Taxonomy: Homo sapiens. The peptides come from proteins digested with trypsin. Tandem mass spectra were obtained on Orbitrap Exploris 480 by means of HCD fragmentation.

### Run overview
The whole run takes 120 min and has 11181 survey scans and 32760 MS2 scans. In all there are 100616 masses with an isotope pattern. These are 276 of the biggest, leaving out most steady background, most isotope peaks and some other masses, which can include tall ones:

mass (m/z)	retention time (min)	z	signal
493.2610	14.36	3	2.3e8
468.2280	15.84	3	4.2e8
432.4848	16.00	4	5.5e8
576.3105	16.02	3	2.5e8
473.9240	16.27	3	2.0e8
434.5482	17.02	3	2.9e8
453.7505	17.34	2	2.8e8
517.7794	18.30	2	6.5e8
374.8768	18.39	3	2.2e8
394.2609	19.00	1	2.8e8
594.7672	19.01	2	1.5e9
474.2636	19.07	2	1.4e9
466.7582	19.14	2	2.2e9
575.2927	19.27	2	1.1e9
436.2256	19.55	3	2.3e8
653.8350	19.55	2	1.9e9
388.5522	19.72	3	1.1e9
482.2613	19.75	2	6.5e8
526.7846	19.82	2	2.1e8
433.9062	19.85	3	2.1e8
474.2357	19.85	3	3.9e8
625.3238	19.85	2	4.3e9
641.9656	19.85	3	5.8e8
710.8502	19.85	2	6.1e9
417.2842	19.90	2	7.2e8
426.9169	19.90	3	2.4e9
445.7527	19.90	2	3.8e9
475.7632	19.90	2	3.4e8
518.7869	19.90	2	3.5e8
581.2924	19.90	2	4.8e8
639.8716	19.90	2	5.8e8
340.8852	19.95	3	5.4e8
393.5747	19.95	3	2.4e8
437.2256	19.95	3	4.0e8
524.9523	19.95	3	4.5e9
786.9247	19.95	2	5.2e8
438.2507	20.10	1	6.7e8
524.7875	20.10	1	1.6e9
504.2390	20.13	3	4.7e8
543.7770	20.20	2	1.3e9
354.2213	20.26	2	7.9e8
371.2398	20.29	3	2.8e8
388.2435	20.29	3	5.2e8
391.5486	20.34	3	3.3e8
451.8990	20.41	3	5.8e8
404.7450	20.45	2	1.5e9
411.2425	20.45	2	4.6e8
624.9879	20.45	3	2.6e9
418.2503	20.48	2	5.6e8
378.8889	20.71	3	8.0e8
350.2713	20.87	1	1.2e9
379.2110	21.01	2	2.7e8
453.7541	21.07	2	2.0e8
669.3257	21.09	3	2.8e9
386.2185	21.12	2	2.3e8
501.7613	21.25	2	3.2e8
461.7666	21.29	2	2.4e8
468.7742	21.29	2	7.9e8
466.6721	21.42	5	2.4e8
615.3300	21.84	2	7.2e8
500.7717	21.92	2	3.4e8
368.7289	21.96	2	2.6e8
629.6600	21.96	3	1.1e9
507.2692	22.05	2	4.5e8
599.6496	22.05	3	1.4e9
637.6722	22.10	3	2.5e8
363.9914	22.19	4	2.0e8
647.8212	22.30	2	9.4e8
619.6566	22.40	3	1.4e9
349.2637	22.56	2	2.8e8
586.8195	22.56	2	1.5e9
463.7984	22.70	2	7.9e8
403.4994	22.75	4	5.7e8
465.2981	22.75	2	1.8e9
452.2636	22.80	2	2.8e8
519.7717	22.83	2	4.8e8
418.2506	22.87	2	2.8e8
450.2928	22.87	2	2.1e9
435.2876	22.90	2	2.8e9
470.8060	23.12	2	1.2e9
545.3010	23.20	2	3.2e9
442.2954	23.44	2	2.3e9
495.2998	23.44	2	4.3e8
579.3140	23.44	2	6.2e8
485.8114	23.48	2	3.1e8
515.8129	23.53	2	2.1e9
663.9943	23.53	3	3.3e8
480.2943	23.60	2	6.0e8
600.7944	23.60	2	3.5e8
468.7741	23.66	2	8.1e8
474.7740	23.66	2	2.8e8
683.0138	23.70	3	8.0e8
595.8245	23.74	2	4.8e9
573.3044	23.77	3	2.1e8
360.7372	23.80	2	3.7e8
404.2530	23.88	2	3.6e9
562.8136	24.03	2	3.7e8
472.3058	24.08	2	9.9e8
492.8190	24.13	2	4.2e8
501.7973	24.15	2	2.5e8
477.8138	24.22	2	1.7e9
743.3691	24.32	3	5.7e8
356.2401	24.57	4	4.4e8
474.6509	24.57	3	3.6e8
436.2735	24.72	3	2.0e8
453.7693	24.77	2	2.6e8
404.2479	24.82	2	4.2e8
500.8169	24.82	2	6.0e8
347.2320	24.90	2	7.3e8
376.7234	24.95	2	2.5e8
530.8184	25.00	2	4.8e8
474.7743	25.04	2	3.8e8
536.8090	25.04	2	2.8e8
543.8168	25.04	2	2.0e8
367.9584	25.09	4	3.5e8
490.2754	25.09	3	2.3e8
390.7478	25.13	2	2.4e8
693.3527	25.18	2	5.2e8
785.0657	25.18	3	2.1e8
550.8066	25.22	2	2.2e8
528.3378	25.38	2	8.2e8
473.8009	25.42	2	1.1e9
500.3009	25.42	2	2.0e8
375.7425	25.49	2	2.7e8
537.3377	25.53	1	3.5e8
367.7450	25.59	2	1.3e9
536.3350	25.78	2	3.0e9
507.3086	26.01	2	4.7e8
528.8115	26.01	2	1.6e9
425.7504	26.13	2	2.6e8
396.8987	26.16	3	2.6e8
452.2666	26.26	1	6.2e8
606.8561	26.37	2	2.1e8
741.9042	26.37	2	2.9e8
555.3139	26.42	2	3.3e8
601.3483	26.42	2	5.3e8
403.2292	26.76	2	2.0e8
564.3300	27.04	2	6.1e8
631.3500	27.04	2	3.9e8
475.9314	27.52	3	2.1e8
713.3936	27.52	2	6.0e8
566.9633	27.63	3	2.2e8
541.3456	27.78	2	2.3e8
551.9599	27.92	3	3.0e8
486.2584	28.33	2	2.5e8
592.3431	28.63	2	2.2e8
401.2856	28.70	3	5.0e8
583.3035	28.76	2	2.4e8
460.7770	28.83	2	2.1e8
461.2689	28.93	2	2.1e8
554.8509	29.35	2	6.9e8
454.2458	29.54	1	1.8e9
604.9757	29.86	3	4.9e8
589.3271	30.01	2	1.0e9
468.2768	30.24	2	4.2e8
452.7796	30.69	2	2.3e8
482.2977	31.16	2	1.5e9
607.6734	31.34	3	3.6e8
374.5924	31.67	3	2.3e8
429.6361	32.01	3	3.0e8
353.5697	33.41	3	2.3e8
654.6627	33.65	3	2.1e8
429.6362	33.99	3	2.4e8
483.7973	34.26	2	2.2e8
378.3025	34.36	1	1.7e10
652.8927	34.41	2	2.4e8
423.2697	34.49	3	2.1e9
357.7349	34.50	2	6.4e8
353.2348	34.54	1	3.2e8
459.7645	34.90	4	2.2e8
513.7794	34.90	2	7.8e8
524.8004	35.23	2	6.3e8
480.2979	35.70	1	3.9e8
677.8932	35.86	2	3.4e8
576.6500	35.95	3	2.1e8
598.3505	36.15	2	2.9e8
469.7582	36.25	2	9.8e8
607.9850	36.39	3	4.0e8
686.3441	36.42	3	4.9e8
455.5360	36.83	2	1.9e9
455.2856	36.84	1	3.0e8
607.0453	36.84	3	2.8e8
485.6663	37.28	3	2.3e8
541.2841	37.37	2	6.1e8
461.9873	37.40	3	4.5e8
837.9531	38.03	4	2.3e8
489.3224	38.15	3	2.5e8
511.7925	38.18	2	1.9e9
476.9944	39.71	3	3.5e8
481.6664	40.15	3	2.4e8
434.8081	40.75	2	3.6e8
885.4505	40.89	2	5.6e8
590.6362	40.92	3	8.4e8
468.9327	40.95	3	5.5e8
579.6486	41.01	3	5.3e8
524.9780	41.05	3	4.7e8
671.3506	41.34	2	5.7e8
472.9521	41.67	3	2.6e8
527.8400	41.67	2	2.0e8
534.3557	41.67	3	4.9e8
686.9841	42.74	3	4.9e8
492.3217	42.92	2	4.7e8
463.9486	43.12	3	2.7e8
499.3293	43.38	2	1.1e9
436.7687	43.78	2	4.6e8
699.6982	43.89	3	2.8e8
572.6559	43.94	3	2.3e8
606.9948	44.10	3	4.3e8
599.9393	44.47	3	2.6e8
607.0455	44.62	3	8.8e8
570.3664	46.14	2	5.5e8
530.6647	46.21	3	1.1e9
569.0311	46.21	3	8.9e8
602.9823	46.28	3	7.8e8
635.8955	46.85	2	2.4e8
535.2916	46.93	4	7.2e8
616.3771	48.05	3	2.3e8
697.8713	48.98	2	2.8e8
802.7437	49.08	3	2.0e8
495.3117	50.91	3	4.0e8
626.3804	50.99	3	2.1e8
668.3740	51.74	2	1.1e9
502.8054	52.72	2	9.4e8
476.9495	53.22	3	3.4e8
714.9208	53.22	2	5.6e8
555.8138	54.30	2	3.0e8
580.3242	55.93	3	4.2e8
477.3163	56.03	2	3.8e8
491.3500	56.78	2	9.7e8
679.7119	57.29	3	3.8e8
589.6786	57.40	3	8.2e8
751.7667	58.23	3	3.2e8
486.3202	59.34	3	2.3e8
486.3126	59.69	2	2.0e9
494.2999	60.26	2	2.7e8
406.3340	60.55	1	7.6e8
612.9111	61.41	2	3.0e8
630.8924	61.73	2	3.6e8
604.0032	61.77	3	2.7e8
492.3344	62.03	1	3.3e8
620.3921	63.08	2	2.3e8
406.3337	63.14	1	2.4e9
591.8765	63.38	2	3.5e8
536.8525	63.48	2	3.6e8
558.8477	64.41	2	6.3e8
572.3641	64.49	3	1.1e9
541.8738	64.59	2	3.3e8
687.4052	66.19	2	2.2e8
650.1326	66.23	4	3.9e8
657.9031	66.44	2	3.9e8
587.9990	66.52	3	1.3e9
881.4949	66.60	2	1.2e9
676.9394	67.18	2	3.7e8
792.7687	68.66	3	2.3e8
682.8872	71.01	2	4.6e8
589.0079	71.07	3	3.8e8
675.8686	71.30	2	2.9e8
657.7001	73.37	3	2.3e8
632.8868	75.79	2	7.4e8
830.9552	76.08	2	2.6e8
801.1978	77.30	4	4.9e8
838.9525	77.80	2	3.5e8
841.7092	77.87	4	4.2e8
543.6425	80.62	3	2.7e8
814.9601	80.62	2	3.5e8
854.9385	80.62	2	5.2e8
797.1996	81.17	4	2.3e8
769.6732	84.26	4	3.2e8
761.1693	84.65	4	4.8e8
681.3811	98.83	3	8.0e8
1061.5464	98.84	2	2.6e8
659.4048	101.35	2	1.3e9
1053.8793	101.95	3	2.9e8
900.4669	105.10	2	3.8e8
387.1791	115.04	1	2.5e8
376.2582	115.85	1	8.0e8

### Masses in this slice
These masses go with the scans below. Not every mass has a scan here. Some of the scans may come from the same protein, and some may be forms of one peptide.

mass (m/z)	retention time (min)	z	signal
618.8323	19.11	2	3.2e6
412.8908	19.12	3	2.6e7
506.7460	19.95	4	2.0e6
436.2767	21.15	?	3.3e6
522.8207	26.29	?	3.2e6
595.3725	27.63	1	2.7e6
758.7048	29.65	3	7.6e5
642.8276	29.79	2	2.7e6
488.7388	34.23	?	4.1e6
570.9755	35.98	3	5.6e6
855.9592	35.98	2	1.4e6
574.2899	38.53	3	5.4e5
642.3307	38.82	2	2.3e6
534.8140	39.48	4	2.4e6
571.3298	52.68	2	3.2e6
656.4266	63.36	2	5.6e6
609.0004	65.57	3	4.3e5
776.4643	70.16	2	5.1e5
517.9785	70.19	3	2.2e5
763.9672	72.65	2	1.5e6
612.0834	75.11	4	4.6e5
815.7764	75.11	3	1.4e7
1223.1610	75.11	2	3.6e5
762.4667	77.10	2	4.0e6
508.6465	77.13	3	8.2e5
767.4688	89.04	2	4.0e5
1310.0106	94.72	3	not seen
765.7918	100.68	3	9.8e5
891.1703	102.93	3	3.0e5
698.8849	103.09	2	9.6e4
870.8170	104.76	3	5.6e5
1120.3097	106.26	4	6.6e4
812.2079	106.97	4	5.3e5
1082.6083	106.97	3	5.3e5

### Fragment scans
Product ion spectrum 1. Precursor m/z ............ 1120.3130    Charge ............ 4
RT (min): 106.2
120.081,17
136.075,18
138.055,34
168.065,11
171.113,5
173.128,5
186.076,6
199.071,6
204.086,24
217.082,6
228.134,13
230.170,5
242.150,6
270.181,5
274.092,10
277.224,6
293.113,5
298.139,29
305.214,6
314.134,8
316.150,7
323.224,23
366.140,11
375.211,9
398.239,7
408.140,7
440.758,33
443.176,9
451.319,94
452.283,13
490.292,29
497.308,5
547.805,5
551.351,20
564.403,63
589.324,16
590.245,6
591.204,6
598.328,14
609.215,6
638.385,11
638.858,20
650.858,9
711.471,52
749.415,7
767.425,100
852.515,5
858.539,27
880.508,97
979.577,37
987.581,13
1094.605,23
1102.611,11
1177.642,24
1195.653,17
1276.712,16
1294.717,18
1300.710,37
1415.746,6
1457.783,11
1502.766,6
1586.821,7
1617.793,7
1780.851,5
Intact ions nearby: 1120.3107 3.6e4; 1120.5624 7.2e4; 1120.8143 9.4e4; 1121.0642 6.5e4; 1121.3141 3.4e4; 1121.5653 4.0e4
Best candidate: [TMTpro]-FVSEIVDTVYEDGDSIQVGLVQYN[Deamidated]SDPTDEFFLK[TMTpro]
Reliability: 85%
Annotated peaks: 451.319 (y1 +K[TMTpro]), 564.403 (y2 +L), 711.471 (y3 +F), 858.539 (y4 +F), 987.581 (y5 +E), 1102.611 (y6 +D), 1300.710 (y8 +PT), 650.858 (y8²⁺), 1415.746 (y9 +D), 1502.766 (y10 +S), 1617.793 (y11 +N[Deamidated]), 1780.851 (y12 +Y), 452.283 (b1 +[TMTpro]-F), 551.351 (b2 +V), 638.385 (b3 +S), 767.425 (b4 +E), 880.508 (b5 +I), 979.577 (b6 +V), 1094.605 (b7 +D), 1195.653 (b8 +T), 1294.717 (b9 +V), 1457.783 (b10 +Y), 1586.821 (b11 +E), 749.415 (b4-H2O), 1177.642 (b8-H2O), 1276.712 (b9-H2O), 852.515 (a5), 171.113 (int(GL)), 199.071 (int(SE-H2O)), 217.082 (int(SE)), 228.134 (int(QV)), 242.150 (int(IQ)), 270.181 (int(VGL)), 293.113 (int(YE)), 298.139 (int(VSE-H2O)), 314.134 (int(DPT)), 316.150 (int(VSE)), 398.239 (int(IQVG)), 408.140 (int(YED)), 443.176 (int(PTDE)), 590.245 (int(PTDEF)), 120.081 (immonium F), 136.075 (immonium Y), 305.214 (intact tag)

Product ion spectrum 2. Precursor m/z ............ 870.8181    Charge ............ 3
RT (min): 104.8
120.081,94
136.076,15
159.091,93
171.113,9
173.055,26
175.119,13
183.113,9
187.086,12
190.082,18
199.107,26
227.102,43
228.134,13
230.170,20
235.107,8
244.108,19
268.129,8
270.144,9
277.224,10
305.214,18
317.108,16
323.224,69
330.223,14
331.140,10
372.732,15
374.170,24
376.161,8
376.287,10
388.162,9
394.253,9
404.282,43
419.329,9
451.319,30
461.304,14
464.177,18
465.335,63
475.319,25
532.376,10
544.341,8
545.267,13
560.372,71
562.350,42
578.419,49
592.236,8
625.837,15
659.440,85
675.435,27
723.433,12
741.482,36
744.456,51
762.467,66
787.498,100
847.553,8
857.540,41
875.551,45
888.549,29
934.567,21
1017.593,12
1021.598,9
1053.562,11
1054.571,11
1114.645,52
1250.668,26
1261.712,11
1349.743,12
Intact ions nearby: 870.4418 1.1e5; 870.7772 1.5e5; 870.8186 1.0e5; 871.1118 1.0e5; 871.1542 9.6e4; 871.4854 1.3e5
Best candidate: unknown

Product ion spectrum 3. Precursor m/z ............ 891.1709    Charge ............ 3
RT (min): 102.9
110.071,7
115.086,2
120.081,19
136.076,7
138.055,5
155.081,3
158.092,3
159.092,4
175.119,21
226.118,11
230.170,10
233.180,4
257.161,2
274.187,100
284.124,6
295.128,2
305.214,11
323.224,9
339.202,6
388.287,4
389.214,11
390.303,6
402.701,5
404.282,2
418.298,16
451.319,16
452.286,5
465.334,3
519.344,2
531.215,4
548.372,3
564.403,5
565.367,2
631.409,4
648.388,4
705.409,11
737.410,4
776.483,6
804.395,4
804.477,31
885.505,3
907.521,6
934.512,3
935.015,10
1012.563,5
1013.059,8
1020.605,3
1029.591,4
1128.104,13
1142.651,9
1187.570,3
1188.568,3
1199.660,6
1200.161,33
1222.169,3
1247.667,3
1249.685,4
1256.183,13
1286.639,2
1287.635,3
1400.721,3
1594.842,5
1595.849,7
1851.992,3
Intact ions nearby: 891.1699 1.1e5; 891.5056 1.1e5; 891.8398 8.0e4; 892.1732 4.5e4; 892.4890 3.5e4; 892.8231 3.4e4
Best candidate: [TMTpro]-ITEGVPQLLIVLTADRSGDDVR
Reliability: 90%
Annotated peaks: 175.119 (y1 +R), 274.187 (y2 +V), 389.214 (y3 +D), 804.395 (y7), 402.701 (y7²⁺), 934.512 (y17²⁺), 1012.563 (y19²⁺ +GV), 418.298 (b1 +[TMTpro]-I), 519.344 (b2 +T), 648.388 (b3 +E), 705.409 (b4 +G), 804.477 (b5 +V), 1029.591 (b7 +PQ), 1199.660 (b20²⁺), 158.092 (y1-NH3), 257.161 (y2-NH3), 1187.570 (y11-NH3), 1286.639 (y12-NH3), 390.303 (a1), 776.483 (a5), 226.118 (int(PQ)), 339.202 (int(PQL)), 452.286 (int(PQLL)), 565.367 (int(PQLLI)), 305.214 (intact tag), 1013.059 (y19²⁺ M+1), 1188.568 (y11-NH3 M+1), 1287.635 (y12-NH3 M+1)

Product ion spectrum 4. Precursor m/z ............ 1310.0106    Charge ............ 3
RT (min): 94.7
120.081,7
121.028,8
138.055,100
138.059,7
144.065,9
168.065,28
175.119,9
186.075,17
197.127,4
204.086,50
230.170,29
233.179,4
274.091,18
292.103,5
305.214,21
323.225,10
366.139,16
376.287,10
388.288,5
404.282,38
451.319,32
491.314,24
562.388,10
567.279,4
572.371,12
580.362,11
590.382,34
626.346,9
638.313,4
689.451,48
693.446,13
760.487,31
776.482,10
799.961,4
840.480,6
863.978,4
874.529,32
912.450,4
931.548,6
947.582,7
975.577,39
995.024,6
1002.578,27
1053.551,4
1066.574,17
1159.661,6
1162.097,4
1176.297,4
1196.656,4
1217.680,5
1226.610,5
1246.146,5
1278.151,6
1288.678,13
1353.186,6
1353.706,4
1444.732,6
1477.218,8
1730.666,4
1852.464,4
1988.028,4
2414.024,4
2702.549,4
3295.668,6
Best candidate: [TMTpro]-VSVVANTPSGPVEAFDFDEYQPEM[Oxidation]LEK[TMTpro]FR selected as M+2
Reliability: 60%
Also possible: [TMTpro]-VSVVANTPSGPVEAFDFDEYQP[Oxidation]EMLEK[TMTpro]FR selected as M+2 (15%); [TMTpro]-VSVVANTPSGP[Oxidation]VEAFDFDEYQPEMLEK[TMTpro]FR selected as M+2 (10%)
Annotated peaks for the leading candidate: 175.119 (y1 +R), 404.282 (b1 +[TMTpro]-V), 491.314 (b2 +S), 590.382 (b3 +V), 689.451 (b4 +V), 760.487 (b5 +A), 874.529 (b6 +N), 975.577 (b7 +T), 1159.661 (b9 +PS), 572.371 (b3-H2O), 376.287 (a1), 562.388 (a3), 947.582 (a7), 567.279 (int(PSGPVE)), 120.081 (immonium F), 305.214 (intact tag)

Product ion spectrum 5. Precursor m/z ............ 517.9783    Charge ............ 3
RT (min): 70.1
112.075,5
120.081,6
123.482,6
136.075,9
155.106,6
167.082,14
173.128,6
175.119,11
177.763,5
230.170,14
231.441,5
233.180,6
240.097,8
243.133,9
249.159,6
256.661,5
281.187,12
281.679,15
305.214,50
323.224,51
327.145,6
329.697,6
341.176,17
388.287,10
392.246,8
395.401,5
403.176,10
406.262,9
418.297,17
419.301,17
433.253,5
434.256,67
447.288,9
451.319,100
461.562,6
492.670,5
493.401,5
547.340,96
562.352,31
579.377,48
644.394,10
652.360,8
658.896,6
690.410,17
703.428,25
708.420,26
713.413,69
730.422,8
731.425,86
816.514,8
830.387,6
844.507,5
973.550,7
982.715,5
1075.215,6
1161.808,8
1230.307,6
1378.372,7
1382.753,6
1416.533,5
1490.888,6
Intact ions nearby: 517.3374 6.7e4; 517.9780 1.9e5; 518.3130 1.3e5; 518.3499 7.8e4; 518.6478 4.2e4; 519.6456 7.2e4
Best candidate: [TMTpro]-ELPSLEQK[TMTpro]
Reliability: 99%
Annotated peaks: 451.319 (y1 +K[TMTpro]), 579.377 (y2 +Q), 708.420 (y3 +E), 434.256 (b1 +[TMTpro]-E), 547.340 (b2 +L), 644.394 (b3 +P), 731.425 (b4 +S), 844.507 (b5 +L), 973.550 (b6 +E), 562.352 (y2-NH3), 281.679 (y2-NH3²⁺), 690.410 (y3-H2O), 713.413 (b4-H2O), 406.262 (a1), 703.428 (a4), 816.514 (a5), 243.133 (int(LE)), 305.214 (intact tag)

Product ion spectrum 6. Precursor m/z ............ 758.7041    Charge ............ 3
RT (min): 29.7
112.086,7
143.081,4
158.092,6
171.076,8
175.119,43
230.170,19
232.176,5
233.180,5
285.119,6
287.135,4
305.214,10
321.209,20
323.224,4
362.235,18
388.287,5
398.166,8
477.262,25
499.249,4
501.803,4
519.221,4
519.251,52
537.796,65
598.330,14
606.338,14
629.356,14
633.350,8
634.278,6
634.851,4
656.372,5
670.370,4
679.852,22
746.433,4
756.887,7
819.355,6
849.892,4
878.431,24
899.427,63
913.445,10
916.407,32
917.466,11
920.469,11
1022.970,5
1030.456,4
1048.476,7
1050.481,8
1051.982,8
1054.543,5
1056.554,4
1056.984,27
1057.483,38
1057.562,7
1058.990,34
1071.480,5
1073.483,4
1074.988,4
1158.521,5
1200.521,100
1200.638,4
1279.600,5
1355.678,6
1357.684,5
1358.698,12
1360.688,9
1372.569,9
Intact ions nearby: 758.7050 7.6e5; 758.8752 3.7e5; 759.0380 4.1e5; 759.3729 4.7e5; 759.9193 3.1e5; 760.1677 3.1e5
Best candidate: [TMTpro]-GDVGIRGDP[Oxidation]GNPGQDSQER
Reliability: 75%
Annotated peaks: 175.119 (y1 +R), 519.251 (y4 +SQE), 634.278 (y5 +D), 819.355 (y7 +GQ), 916.407 (y8 +P), 1030.456 (y9 +N), 1200.521 (y11 +P[Oxidation]G), 1372.569 (y13 +GD), 849.892 (y16²⁺ +GIR), 899.427 (y17²⁺ +V), 362.235 (b1 +[TMTpro]-G), 477.262 (b2 +D), 633.350 (b4 +VG), 746.433 (b5 +I), 537.796 (b8²⁺ +RGD), 1358.698 (b11 +P[Oxidation]GN), 679.852 (b11²⁺), 756.887 (b13²⁺ +PG), 878.431 (b15²⁺ +QD), 158.092 (y1-NH3), 287.135 (y2-NH3), 1057.562 (b8-NH3), 143.081 (int(P[Oxidation]G-CO)), 171.076 (int(P[Oxidation]G)), 285.119 (int(P[Oxidation]GN)), 398.166 (int(PGQD)), 112.086 (immonium R-NH3), 305.214 (intact tag)

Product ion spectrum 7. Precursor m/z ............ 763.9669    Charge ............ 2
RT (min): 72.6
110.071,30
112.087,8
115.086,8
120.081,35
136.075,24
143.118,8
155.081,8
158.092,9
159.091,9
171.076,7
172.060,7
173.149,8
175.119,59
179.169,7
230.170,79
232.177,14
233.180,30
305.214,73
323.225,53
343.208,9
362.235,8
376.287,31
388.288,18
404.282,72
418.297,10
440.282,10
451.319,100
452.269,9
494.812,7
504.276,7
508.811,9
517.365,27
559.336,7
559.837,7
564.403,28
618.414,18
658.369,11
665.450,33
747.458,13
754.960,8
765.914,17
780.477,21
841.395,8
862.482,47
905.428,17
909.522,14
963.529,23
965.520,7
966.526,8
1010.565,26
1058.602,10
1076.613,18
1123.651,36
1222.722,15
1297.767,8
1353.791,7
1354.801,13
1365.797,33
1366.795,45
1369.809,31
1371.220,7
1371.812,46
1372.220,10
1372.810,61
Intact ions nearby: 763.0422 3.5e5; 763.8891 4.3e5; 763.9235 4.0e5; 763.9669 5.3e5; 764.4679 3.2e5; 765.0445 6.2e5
Best candidate: [TMTpro]-VLTEDTLK[TMTpro]
Reliability: 99%
Annotated peaks: 451.319 (y1 +K[TMTpro]), 564.403 (y2 +L), 665.450 (y3 +T), 780.477 (y4 +D), 909.522 (y5 +E), 1010.565 (y6 +T), 1123.651 (y7 +L), 404.282 (b1 +[TMTpro]-V), 517.365 (b2 +L), 618.414 (b3 +T), 747.458 (b4 +E), 862.482 (b5 +D), 963.529 (b6 +T), 1076.613 (b7 +L), 1058.602 (b7-H2O), 376.287 (a1), 754.960 (p-H2O²⁺), 305.214 (intact tag)

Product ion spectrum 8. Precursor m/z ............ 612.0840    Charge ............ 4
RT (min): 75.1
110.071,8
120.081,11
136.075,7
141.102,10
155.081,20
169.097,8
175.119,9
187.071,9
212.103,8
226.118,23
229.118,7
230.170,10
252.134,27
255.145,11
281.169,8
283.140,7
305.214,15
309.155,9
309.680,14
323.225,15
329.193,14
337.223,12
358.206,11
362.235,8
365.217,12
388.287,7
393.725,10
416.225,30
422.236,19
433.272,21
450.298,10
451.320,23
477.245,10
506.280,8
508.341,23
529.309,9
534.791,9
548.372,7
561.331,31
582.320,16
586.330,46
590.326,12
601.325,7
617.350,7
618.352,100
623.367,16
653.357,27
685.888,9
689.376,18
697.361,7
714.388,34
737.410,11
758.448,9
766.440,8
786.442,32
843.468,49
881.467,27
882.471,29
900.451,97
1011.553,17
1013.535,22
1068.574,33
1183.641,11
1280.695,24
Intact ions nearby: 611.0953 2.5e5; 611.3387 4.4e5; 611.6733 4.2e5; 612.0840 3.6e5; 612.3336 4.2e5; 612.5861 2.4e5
Best candidate: [TMTpro]-GAQGPAGPAGPPGLIGEQGISGPR
Reliability: 99%
Annotated peaks: 175.119 (y1 +R), 329.193 (y3 +GP), 416.225 (y4 +S), 529.309 (y5 +I), 586.330 (y6 +G), 714.388 (y7 +Q), 900.451 (y9 +GE), 1013.535 (y10 +I), 1183.641 (y12 +GL), 1280.695 (y13 +P), 689.376 (y14²⁺ +P), 362.235 (b1 +[TMTpro]-G), 433.272 (b2 +A), 561.331 (b3 +Q), 618.352 (b4 +G), 786.442 (b6 +PA), 843.468 (b7 +G), 1011.553 (b9 +PA), 1068.574 (b10 +G), 255.145 (y2-NH3), 697.361 (y7-NH3), 601.325 (b4-NH3), 758.448 (a6), 141.102 (int(PA-CO)), 155.081 (int(GP)), 169.097 (int(PA)), 187.071 (int(GE)), 226.118 (int(GPA)), 252.134 (int(GPP)), 283.140 (int(QGP)), 309.155 (int(GPPG)), 365.217 (int(PPGL)), 477.245 (int(PAGPPG)), 305.214 (intact tag)

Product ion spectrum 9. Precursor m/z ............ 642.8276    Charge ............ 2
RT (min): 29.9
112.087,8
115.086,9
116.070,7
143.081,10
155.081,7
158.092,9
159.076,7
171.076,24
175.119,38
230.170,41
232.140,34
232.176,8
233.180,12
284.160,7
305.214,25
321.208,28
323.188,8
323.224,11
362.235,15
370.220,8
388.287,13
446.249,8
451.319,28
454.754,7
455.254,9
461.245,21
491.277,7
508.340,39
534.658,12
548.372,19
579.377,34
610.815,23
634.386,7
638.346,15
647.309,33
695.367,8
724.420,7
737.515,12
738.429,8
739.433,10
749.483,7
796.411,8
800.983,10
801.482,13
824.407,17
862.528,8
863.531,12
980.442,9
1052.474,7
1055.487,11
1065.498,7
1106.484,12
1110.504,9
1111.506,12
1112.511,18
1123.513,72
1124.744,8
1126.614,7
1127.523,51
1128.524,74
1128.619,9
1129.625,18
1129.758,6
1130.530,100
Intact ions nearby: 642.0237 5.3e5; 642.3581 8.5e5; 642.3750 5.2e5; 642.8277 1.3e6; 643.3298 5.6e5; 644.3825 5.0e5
Best candidate: [TMTpro]-GFEGEQGTR
Reliability: 60%
Annotated peaks: 175.119 (y1 +R), 461.245 (y4 +QGT), 647.309 (y6 +GE), 362.235 (b1 +[TMTpro]-G), 638.346 (b3 +FE), 695.367 (b4 +G), 824.407 (b5 +E), 158.092 (y1-NH3), 796.411 (a5), 112.087 (immonium R-NH3), 305.214 (intact tag)

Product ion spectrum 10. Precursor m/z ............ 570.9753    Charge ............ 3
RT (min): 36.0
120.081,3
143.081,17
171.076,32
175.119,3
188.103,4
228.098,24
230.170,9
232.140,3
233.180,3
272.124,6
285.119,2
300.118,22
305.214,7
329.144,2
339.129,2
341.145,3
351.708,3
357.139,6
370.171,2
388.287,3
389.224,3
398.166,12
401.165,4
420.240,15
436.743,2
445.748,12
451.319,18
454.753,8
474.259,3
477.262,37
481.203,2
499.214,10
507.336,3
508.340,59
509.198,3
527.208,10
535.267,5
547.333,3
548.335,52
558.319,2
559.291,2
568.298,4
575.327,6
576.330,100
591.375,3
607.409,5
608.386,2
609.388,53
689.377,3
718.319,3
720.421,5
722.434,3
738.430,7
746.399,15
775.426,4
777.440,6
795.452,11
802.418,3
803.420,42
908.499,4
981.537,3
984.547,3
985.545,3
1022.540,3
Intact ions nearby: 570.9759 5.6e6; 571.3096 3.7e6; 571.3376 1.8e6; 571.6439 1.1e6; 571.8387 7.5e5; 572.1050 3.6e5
Best candidate: [TMTpro]-DGVP[Oxidation]GGP[Oxidation]GETGK[TMTpro]
Reliability: 90%
Annotated peaks: 451.319 (y1 +K[TMTpro]), 508.340 (y2 +G), 609.388 (y3 +T), 738.430 (y4 +E), 795.452 (y5 +G), 908.499 (y6 +P[Oxidation]), 454.753 (y6²⁺), 1022.540 (y8 +GG), 568.298 (y9²⁺ +P[Oxidation]), 420.240 (b1 +[TMTpro]-D), 477.262 (b2 +G), 576.330 (b3 +V), 689.377 (b4 +P[Oxidation]), 746.399 (b5 +G), 803.420 (b6 +G), 591.375 (y3-H2O), 720.421 (y4-H2O), 777.440 (y5-H2O), 389.224 (y5-H2O²⁺), 445.748 (y6-H2O²⁺), 474.259 (y7-H2O²⁺), 559.291 (y9-H2O²⁺), 558.319 (b3-H2O), 548.335 (a3), 775.426 (a6), 143.081 (int(P[Oxidation]G-CO)), 171.076 (int(P[Oxidation]G)), 228.098 (int(P[Oxidation]GG)), 285.119 (int(GGP[Oxidation]G)), 300.118 (int(P[Oxidation]GE)), 341.145 (int(P[Oxidation]GGP[Oxidation])), 357.139 (int(GP[Oxidation]GE)), 398.166 (int(P[Oxidation]GGP[Oxidation]G)), 401.165 (int(P[Oxidation]GET)), 527.208 (int(P[Oxidation]GGP[Oxidation]GE)), 305.214 (intact tag)

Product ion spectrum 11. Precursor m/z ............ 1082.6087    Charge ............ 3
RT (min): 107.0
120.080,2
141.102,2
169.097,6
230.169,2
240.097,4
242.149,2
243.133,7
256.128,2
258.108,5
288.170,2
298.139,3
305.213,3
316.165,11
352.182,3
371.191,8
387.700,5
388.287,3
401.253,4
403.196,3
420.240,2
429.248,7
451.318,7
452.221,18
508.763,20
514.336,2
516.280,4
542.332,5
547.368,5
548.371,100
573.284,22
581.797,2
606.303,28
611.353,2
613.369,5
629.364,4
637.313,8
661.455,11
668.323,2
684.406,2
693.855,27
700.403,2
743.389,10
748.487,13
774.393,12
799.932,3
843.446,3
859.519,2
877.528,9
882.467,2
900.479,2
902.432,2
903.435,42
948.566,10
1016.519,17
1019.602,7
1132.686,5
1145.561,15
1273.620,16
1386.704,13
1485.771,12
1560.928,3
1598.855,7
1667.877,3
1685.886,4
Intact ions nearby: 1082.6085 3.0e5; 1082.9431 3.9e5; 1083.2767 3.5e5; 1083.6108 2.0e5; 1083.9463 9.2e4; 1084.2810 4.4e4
Best candidate: [TMTpro]-N[Deamidated]ADPAELEQIVLSPAFILAAESLPK[TMTpro]
Reliability: 98%
Annotated peaks: 451.318 (y1 +K[TMTpro]), 548.371 (y2 +P), 661.455 (y3 +L), 748.487 (y4 +S), 877.528 (y5 +E), 948.566 (y6 +A), 1019.602 (y7 +A), 1132.686 (y8 +L), 1560.928 (y12), 420.240 (b1 +[TMTpro]-N[Deamidated]), 606.303 (b3 +AD), 774.393 (b5 +PA), 903.435 (b6 +E), 1016.519 (b7 +L), 1145.561 (b8 +E), 1273.620 (b9 +Q), 1386.704 (b10 +I), 1485.771 (b11 +V), 1598.855 (b12 +L), 1685.886 (b13 +S), 859.519 (y5-H2O), 1667.877 (b13-H2O), 141.102 (int(PA-CO)), 169.097 (int(PA)), 240.097 (int(EQ-H2O)), 242.149 (int(QI)), 243.133 (int(EL)), 256.128 (int(SPA)), 258.108 (int(EQ)), 298.139 (int(PAE)), 316.165 (int(PAF)), 371.191 (int(LEQ)), 403.196 (int(SPAF)), 429.248 (int(PAFI)), 542.332 (int(PAFIL)), 613.369 (int(PAFILA)), 668.323 (int(PAELEQ)), 120.080 (immonium F), 305.213 (intact tag)

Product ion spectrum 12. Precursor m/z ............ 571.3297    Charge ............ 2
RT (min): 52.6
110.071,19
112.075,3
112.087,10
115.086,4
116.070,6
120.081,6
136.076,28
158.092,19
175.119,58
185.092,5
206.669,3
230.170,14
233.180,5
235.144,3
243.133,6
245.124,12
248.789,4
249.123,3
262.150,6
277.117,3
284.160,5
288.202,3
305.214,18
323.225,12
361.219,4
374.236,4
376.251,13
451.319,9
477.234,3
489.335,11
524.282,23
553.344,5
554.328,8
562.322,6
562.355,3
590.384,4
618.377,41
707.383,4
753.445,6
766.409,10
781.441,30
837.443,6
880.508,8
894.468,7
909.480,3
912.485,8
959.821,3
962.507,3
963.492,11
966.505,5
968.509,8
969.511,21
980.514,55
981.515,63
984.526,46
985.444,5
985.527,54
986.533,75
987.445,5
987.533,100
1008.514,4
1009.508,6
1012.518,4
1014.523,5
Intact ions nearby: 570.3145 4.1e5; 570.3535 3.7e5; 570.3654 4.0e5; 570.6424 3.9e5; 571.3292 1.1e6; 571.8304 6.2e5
Best candidate: [TMTpro]-ALEYVSR
Reliability: 99%
Annotated peaks: 175.119 (y1 +R), 262.150 (y2 +S), 361.219 (y3 +V), 524.282 (y4 +Y), 766.409 (y6 +LE), 376.251 (b1 +[TMTpro]-A), 489.335 (b2 +L), 618.377 (b3 +E), 781.441 (b4 +Y), 880.508 (b5 +V), 158.092 (y1-NH3), 245.124 (y2-NH3), 590.384 (a3), 753.445 (a4), 562.322 (p-H2O²⁺), 112.087 (immonium R-NH3), 136.076 (immonium Y), 305.214 (intact tag)

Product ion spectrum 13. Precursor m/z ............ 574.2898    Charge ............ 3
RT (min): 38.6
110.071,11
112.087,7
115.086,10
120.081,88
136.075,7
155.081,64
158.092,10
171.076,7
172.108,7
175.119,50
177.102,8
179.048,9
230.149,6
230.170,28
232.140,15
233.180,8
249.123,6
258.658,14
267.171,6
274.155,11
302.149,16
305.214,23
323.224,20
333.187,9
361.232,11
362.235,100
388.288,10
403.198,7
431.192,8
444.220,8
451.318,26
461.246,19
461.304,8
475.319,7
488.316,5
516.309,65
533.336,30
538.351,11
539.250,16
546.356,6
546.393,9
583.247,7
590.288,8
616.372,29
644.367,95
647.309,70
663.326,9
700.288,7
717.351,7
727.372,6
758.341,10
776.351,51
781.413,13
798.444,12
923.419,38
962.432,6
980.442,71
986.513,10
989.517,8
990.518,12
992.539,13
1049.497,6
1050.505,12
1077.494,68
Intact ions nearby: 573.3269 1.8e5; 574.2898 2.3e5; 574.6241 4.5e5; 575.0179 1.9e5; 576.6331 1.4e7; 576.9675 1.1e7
Best candidate: [TMTpro]-GPGQPGFEGEQGTR
Reliability: 99%
Annotated peaks: 175.119 (y1 +R), 333.187 (y3 +GT), 461.246 (y4 +Q), 590.288 (y5 +E), 647.309 (y6 +G), 776.351 (y7 +E), 923.419 (y8 +F), 980.442 (y9 +G), 1077.494 (y10 +P), 539.250 (y10²⁺), 362.235 (b1 +[TMTpro]-G), 516.309 (b3 +PG), 644.367 (b4 +Q), 798.444 (b6 +PG), 158.092 (y1-NH3), 444.220 (y4-NH3), 758.341 (y7-H2O), 962.432 (y9-H2O), 781.413 (b6-NH3), 488.316 (a3), 616.372 (a4), 155.081 (int(PG)), 302.149 (int(PGF)), 431.192 (int(PGFE)), 112.087 (immonium R-NH3), 120.081 (immonium F), 305.214 (intact tag)

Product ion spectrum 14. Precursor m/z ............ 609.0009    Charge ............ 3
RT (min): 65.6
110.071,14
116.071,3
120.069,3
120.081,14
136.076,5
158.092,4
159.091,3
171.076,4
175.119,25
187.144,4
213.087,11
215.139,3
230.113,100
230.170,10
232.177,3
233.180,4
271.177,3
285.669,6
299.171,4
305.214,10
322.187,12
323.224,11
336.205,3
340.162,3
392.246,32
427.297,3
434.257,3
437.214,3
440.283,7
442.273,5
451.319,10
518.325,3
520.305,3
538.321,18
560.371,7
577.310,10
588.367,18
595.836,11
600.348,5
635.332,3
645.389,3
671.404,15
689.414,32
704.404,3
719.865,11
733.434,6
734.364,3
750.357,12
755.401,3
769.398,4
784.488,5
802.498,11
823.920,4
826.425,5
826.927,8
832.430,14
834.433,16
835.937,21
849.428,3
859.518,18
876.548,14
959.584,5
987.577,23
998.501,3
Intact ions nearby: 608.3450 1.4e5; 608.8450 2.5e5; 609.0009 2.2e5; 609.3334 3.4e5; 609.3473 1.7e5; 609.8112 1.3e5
Best candidate: [TMTpro]-SQDDVSRFAQVIR
Reliability: 99%
Annotated peaks: 175.119 (y1 +R), 733.434 (y6), 538.321 (y9²⁺ +VSR), 595.836 (y10²⁺ +D), 392.246 (b1 +[TMTpro]-S), 520.305 (b2 +Q), 635.332 (b3 +D), 750.357 (b4 +D), 849.428 (b5 +V), 719.865 (b10²⁺), 769.398 (b11²⁺ +V), 158.092 (y1-NH3), 271.177 (y2-NH3), 299.171 (int(AQV)), 120.081 (immonium F), 305.214 (intact tag)

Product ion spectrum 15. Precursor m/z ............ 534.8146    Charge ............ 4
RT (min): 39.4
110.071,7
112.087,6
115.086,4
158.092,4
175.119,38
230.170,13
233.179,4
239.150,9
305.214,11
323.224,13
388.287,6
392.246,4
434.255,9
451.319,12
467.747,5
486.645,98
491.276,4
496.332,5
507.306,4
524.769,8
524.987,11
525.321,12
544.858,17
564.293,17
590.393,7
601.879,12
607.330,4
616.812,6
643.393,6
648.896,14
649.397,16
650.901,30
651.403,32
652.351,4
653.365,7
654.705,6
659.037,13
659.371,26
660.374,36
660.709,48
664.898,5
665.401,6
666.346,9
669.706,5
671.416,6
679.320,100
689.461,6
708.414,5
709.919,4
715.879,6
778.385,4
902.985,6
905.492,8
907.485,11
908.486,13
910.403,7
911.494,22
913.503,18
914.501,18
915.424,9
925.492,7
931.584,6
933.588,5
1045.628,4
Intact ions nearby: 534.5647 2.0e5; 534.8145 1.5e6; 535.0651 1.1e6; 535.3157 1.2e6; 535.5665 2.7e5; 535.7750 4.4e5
Best candidate: [TMTpro]-SGDDVRNPSVVVK[TMTpro]R
Reliability: 99%
Annotated peaks: 175.119 (y1 +R), 496.332 (y6²⁺), 544.858 (y7²⁺ +P), 601.879 (y8²⁺ +N), 486.645 (y10³⁺ +VR), 524.987 (y11³⁺ +D), 392.246 (b1 +[TMTpro]-S), 564.293 (b3 +GD), 679.320 (b4 +D), 778.385 (b5 +V), 467.747 (b6²⁺ +R), 524.769 (b7²⁺ +N), 616.812 (b9²⁺ +PS), 666.346 (b10²⁺ +V), 715.879 (b11²⁺ +V), 158.092 (y1-NH3), 590.393 (y2-NH3), 689.461 (y3-NH3), 671.416 (y9-NH3²⁺), 112.087 (immonium R-NH3), 305.214 (intact tag), 525.321 (y11³⁺ M+1)

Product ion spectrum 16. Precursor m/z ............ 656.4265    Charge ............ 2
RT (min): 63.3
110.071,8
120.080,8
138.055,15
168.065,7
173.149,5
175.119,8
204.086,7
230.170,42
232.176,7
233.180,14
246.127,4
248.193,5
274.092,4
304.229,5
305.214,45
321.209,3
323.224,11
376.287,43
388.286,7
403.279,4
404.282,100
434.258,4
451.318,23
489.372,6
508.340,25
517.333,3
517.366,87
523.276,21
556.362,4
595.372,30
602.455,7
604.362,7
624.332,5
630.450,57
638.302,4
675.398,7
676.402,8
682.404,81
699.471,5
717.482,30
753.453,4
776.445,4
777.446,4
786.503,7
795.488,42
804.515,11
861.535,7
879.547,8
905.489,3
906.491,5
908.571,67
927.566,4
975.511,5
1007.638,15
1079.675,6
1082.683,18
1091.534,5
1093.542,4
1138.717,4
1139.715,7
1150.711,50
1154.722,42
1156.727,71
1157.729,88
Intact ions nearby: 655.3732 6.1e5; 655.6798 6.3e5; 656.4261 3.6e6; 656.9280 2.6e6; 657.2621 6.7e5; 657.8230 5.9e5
Best candidate: [TMTpro]-VLISSGK[TMTpro]
Reliability: 99%
Annotated peaks: 451.318 (y1 +K[TMTpro]), 508.340 (y2 +G), 595.372 (y3 +S), 682.404 (y4 +S), 795.488 (y5 +I), 908.571 (y6 +L), 404.282 (b1 +[TMTpro]-V), 517.366 (b2 +L), 630.450 (b3 +I), 717.482 (b4 +S), 804.515 (b5 +S), 861.535 (b6 +G), 699.471 (b4-H2O), 786.503 (b5-H2O), 376.287 (a1), 489.372 (a2), 602.455 (a3), 305.214 (intact tag)

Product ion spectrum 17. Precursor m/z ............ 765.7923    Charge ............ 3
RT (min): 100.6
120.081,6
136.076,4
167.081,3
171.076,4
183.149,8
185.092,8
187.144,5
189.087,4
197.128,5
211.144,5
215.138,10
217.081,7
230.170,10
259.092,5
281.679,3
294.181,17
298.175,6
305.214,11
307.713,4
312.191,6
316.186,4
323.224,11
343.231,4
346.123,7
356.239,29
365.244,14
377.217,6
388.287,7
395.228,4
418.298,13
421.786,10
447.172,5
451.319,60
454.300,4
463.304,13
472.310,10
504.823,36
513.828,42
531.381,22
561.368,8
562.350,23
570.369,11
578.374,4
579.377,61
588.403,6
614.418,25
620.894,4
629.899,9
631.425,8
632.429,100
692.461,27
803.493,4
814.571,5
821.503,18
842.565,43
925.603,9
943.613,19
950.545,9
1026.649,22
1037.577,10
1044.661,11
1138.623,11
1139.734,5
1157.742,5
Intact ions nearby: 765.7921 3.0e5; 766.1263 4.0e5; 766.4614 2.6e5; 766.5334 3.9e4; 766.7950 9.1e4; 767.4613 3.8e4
Best candidate: [TMTpro]-LLTPITTLTSEQ[Deamidated]IQK[TMTpro]
Reliability: 99%
Annotated peaks: 451.319 (y1 +K[TMTpro]), 579.377 (y2 +Q), 692.461 (y3 +I), 821.503 (y4 +Q[Deamidated]), 950.545 (y5 +E), 1037.577 (y6 +S), 1138.623 (y7 +T), 418.298 (b1 +[TMTpro]-L), 531.381 (b2 +L), 632.429 (b3 +T), 842.565 (b5 +PI), 943.613 (b6 +T), 1044.661 (b7 +T), 1157.742 (b8 +L), 561.368 (y2-H2O), 562.350 (y2-NH3), 281.679 (y2-NH3²⁺), 803.493 (y4-H2O), 614.418 (b3-H2O), 925.603 (b6-H2O), 1026.649 (b7-H2O), 1139.734 (b8-H2O), 814.571 (a5), 171.076 (int(TS-H2O)), 183.149 (int(PI-CO)), 187.144 (int(LT-CO)), 189.087 (int(TS)), 197.128 (int(LT-H2O)), 211.144 (int(PI)), 215.138 (int(LT)), 217.081 (int(SE)), 259.092 (int(EQ[Deamidated])), 294.181 (int(LTP-H2O)), 298.175 (int(ITT-H2O)), 312.191 (int(LTP)), 316.186 (int(ITT)), 346.123 (int(SEQ[Deamidated])), 447.172 (int(TSEQ[Deamidated])), 305.214 (intact tag)

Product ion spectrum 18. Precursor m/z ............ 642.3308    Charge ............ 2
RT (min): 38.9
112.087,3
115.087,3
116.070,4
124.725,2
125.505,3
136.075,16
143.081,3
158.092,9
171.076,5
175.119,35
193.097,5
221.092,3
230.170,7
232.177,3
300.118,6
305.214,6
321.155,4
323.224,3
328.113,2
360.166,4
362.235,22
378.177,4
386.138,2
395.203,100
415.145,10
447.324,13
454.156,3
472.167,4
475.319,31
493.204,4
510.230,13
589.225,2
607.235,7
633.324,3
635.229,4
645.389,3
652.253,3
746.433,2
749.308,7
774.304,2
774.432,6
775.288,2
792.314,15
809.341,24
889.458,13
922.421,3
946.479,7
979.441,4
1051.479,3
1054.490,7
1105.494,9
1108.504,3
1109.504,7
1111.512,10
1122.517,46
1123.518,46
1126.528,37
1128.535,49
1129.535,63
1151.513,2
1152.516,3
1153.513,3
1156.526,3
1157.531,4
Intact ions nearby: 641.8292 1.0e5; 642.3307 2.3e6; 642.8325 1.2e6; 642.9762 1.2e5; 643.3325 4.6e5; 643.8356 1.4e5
Best candidate: [TMTpro]-GIP[Oxidation]GEDGYR
Reliability: 75%
Annotated peaks: 175.119 (y1 +R), 395.203 (y3 +GY), 510.230 (y4 +D), 809.341 (y7 +P[Oxidation]GE), 922.421 (y8 +I), 362.235 (b1 +[TMTpro]-G), 475.319 (b2 +I), 645.389 (b4 +P[Oxidation]G), 774.432 (b5 +E), 889.458 (b6 +D), 946.479 (b7 +G), 158.092 (y1-NH3), 321.155 (y2-NH3), 378.177 (y3-NH3), 493.204 (y4-NH3), 792.314 (y7-NH3), 447.324 (a2), 746.433 (a5), 633.324 (p-H2O²⁺), 143.081 (int(P[Oxidation]G-CO)), 171.076 (int(P[Oxidation]G)), 193.097 (int(GY-CO)), 221.092 (int(GY)), 300.118 (int(P[Oxidation]GE)), 415.145 (int(P[Oxidation]GED)), 472.167 (int(P[Oxidation]GEDG)), 635.229 (int(P[Oxidation]GEDGY)), 112.087 (immonium R-NH3), 136.075 (immonium Y), 305.214 (intact tag)

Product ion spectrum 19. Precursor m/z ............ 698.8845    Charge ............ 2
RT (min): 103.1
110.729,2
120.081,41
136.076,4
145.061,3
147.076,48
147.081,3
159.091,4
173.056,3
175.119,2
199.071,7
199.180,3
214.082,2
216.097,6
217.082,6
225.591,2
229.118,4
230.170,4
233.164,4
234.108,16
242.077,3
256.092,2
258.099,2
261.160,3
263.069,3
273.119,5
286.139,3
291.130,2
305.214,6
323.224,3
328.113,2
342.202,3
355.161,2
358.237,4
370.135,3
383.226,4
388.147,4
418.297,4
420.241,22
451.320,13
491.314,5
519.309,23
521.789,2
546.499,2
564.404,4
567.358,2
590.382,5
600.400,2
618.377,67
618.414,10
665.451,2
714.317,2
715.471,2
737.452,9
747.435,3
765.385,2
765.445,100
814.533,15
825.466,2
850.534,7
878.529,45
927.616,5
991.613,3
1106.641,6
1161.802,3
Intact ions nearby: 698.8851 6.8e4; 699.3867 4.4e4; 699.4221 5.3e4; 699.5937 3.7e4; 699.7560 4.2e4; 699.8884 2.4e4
Best candidate: [TMTpro]-DVVFLIDGSQ
Reliability: 99%
Annotated peaks: 147.076 (y1 +Q), 234.108 (y2 +S), 291.130 (y3 +G), 420.241 (b1 +[TMTpro]-D), 519.309 (b2 +V), 618.377 (b3 +V), 765.445 (b4 +F), 878.529 (b5 +L), 991.613 (b6 +I), 1106.641 (b7 +D), 216.097 (y2-H2O), 217.082 (y2-NH3), 273.119 (y3-H2O), 388.147 (y4-H2O), 747.435 (b4-H2O), 491.314 (a2), 590.382 (a3), 737.452 (a4), 850.534 (a5), 145.061 (int(GS)), 173.056 (int(DG)), 229.118 (int(ID)), 233.164 (int(FL-CO)), 261.160 (int(FL)), 286.139 (int(IDG)), 342.202 (int(LID)), 120.081 (immonium F), 305.214 (intact tag)

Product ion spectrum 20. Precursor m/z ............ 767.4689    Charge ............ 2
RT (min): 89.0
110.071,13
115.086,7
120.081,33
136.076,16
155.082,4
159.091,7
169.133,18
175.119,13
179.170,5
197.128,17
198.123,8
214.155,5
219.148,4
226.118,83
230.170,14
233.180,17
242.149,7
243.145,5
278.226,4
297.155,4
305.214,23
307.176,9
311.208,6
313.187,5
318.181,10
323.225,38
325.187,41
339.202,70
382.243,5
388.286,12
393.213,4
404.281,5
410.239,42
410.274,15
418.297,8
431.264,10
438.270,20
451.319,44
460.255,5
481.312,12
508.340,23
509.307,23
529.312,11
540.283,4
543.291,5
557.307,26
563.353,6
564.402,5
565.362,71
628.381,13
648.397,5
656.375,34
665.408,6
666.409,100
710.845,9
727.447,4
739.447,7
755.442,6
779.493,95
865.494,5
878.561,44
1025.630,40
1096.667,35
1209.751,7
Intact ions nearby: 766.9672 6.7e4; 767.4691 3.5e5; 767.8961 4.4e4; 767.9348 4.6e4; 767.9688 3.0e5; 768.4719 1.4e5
Best candidate: VPQIAFVITGGK[TMTpro]
Reliability: 99%
Annotated peaks: 451.319 (y1 +K[TMTpro]), 508.340 (y2 +G), 565.362 (y3 +G), 666.409 (y4 +T), 779.493 (y5 +I), 878.561 (y6 +V), 1025.630 (y7 +F), 1096.667 (y8 +A), 1209.751 (y9 +I), 197.128 (b2 +VP), 325.187 (b3 +Q), 438.270 (b4 +I), 509.307 (b5 +A), 656.375 (b6 +F), 755.442 (b7 +V), 648.397 (y4-H2O), 307.176 (b3-H2O), 169.133 (a2), 410.274 (a4), 481.312 (a5), 628.381 (a6), 727.447 (a7), 198.123 (int(PQ-CO)), 214.155 (int(QI-CO)), 226.118 (int(PQ)), 242.149 (int(QI)), 313.187 (int(QIA)), 318.181 (int(AFV)), 339.202 (int(PQI)), 410.239 (int(PQIA)), 431.264 (int(IAFV)), 460.255 (int(QIAF)), 557.307 (int(PQIAF)), 120.081 (immonium F), 305.214 (intact tag)

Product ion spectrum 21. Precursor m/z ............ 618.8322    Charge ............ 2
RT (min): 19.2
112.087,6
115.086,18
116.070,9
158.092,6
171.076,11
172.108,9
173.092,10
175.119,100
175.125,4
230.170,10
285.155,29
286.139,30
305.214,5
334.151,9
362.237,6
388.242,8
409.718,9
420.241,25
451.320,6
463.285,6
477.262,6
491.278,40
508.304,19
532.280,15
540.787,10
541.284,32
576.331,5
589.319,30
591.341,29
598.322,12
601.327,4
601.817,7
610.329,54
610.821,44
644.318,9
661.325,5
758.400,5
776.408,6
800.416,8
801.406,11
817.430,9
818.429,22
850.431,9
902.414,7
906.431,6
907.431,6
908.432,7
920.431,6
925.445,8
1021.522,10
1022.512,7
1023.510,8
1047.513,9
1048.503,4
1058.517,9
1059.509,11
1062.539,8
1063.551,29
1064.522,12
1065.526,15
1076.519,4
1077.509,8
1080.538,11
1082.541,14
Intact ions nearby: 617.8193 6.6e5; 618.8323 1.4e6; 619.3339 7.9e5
Best candidate: [TMTpro]-DGVGSEGRR
Reliability: 98%
Annotated peaks: 175.119 (y1 +R), 388.242 (y3 +GR), 817.430 (y8), 420.241 (b1 +[TMTpro]-D), 477.262 (b2 +G), 576.331 (b3 +V), 1062.539 (b8), 158.092 (y1-NH3), 644.318 (y6-NH3), 112.087 (immonium R-NH3), 305.214 (intact tag)

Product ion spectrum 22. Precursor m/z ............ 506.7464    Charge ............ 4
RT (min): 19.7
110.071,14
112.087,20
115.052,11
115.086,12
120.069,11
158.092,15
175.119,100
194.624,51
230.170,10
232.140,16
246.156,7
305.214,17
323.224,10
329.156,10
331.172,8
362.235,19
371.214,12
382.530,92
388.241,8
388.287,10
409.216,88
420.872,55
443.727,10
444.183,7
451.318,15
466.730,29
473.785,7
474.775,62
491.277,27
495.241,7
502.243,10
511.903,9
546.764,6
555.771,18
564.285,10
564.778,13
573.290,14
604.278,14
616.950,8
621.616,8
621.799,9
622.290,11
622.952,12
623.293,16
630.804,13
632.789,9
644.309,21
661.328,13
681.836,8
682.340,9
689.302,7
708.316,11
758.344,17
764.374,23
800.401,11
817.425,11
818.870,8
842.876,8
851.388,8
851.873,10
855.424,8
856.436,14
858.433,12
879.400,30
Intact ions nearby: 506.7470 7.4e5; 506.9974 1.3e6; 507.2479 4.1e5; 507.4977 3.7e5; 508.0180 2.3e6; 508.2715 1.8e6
Compared with scan 21, this peptide measures about 787.31 Da heavier. The peaks in common include scan 21's y1, y3 and y8.
Best candidate: [TMTpro]-GETGDDGRDGVGSEGRR
Reliability: 99%
Annotated peaks: 175.119 (y1 +R), 388.241 (y3 +GR), 194.624 (y3²⁺), 331.172 (y6²⁺ +GSE), 817.425 (y8 +GV), 409.216 (y8²⁺), 466.730 (y9²⁺ +D), 573.290 (y11²⁺ +GR), 382.530 (y11³⁺), 630.804 (y12²⁺ +D), 420.872 (y12³⁺), 511.903 (y15³⁺ +TGD), 362.235 (b1 +[TMTpro]-G), 491.277 (b2 +E), 764.374 (b5 +TGD), 879.400 (b6 +D), 546.764 (b8²⁺ +GR), 604.278 (b9²⁺ +D), 632.789 (b10²⁺ +G), 818.870 (b14²⁺), 158.092 (y1-NH3), 371.214 (y3-NH3), 644.309 (y6-NH3), 800.401 (y8-NH3), 564.285 (y11-H2O²⁺), 564.778 (y11-NH3²⁺), 621.799 (y12-H2O²⁺), 622.290 (y12-NH3²⁺), 708.316 (y14-NH3²⁺), 758.344 (y15-H2O²⁺), 502.243 (p-H2O⁴⁺), 329.156 (int(DGR)), 444.183 (int(DDGR)), 112.087 (immonium R-NH3), 305.214 (intact tag)

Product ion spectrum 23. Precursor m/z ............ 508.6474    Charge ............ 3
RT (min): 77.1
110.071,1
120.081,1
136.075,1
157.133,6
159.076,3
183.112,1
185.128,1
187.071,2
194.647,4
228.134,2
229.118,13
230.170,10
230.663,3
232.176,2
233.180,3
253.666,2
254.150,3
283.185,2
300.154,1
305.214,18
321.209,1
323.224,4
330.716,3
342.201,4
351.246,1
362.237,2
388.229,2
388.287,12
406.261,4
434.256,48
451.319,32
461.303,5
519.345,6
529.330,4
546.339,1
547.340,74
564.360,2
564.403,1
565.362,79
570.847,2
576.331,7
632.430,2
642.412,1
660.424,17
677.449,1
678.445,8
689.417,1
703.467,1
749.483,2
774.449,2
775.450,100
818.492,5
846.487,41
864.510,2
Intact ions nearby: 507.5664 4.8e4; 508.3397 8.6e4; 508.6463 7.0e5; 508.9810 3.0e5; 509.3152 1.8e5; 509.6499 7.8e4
Best candidate: [TMTpro]-Q[Deamidated]IIDAINK[TMTpro]
Reliability: 99%
Annotated peaks: 451.319 (y1 +K[TMTpro]), 565.362 (y2 +N), 283.185 (y2²⁺), 678.445 (y3 +I), 749.483 (y4 +A), 864.510 (y5 +D), 434.256 (b1 +[TMTpro]-Q[Deamidated]), 547.340 (b2 +I), 660.424 (b3 +I), 775.450 (b4 +D), 846.487 (b5 +A), 529.330 (b2-H2O), 642.412 (b3-H2O), 406.261 (a1), 519.345 (a2), 632.430 (a3), 818.492 (a5), 157.133 (int(AI-CO)), 159.076 (int(DA-CO)), 185.128 (int(AI)), 187.071 (int(DA)), 228.134 (int(IN)), 229.118 (int(ID)), 300.154 (int(IDA)), 342.201 (int(IID)), 305.214 (intact tag)

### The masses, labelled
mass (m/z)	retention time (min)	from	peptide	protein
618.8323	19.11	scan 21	[TMTpro]-DGVGSEGRR	COL6A3
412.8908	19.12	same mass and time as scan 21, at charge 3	[TMTpro]-DGVGSEGRR	COL6A3
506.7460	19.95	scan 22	[TMTpro]-GETGDDGRDGVGSEGRR	COL6A3
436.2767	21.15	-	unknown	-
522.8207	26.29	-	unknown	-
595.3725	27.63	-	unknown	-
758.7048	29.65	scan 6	[TMTpro]-GDVGIRGDP[Oxidation]GNPGQDSQER (uncertain)	COL6A3, if the peptide is right
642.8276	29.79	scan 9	[TMTpro]-GFEGEQGTR (uncertain)	COL6A3, if the peptide is right
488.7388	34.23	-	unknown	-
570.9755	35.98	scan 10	[TMTpro]-DGVP[Oxidation]GGP[Oxidation]GETGK[TMTpro]	COL6A3
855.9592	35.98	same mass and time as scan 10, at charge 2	[TMTpro]-DGVP[Oxidation]GGP[Oxidation]GETGK[TMTpro]	COL6A3
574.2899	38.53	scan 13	[TMTpro]-GPGQPGFEGEQGTR	COL6A3
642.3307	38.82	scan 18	[TMTpro]-GIP[Oxidation]GEDGYR (uncertain)	COL6A3, if the peptide is right
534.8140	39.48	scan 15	[TMTpro]-SGDDVRNPSVVVK[TMTpro]R	COL6A3
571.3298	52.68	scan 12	[TMTpro]-ALEYVSR	COL6A3
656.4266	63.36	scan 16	[TMTpro]-VLISSGK[TMTpro]	COL6A3
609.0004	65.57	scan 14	[TMTpro]-SQDDVSRFAQVIR	COL6A3
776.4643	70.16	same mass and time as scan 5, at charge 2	[TMTpro]-ELPSLEQK[TMTpro]	COL6A3
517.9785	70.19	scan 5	[TMTpro]-ELPSLEQK[TMTpro]	COL6A3
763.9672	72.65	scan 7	[TMTpro]-VLTEDTLK[TMTpro]	COL6A3
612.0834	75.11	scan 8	[TMTpro]-GAQGPAGPAGPPGLIGEQGISGPR	COL6A3
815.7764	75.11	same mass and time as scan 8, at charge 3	[TMTpro]-GAQGPAGPAGPPGLIGEQGISGPR	COL6A3
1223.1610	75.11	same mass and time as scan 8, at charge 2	[TMTpro]-GAQGPAGPAGPPGLIGEQGISGPR	COL6A3
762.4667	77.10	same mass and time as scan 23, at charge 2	[TMTpro]-Q[Deamidated]IIDAINK[TMTpro]	COL6A3
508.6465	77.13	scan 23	[TMTpro]-Q[Deamidated]IIDAINK[TMTpro]	COL6A3
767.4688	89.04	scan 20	VPQIAFVITGGK[TMTpro]	COL6A3
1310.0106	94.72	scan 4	[TMTpro]-VSVVANTPSGPVEAFDFDEYQPEM[Oxidation]LEK[TMTpro]FR selected as M+2 (site uncertain)	COL6A3
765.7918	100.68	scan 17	[TMTpro]-LLTPITTLTSEQ[Deamidated]IQK[TMTpro]	COL6A3
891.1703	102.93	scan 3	[TMTpro]-ITEGVPQLLIVLTADRSGDDVR	COL6A3
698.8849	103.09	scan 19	[TMTpro]-DVVFLIDGSQ	COL6A3
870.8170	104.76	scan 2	unknown	-
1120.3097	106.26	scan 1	[TMTpro]-FVSEIVDTVYEDGDSIQVGLVQYN[Deamidated]SDPTDEFFLK[TMTpro]	COL6A3
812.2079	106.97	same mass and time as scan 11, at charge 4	[TMTpro]-N[Deamidated]ADPAELEQIVLSPAFILAAESLPK[TMTpro]	COL6A3
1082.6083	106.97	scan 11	[TMTpro]-N[Deamidated]ADPAELEQIVLSPAFILAAESLPK[TMTpro]	COL6A3

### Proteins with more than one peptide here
- Scans 1, 3, 4, 5, 7, 8, 10, 11, 12, 13, 14, 15, 16, 17, 19, 20, 21, 22 and 23: 19 peptides of Collagen alpha-3(VI) chain (COL6A3, P12111). These scans cover residues 977-1001, 1128-1157, 1233-1242, 1315-1321, 1341-1347, 1396-1418, 1552-1564, 1661-1694, 1701-1708, 1743-1754, 1887-1915, 1924-1931, 2185-2196, 2214-2251 and 2291-2307 of its 3177 residues. Scans 6, 9 and 18 may belong here too.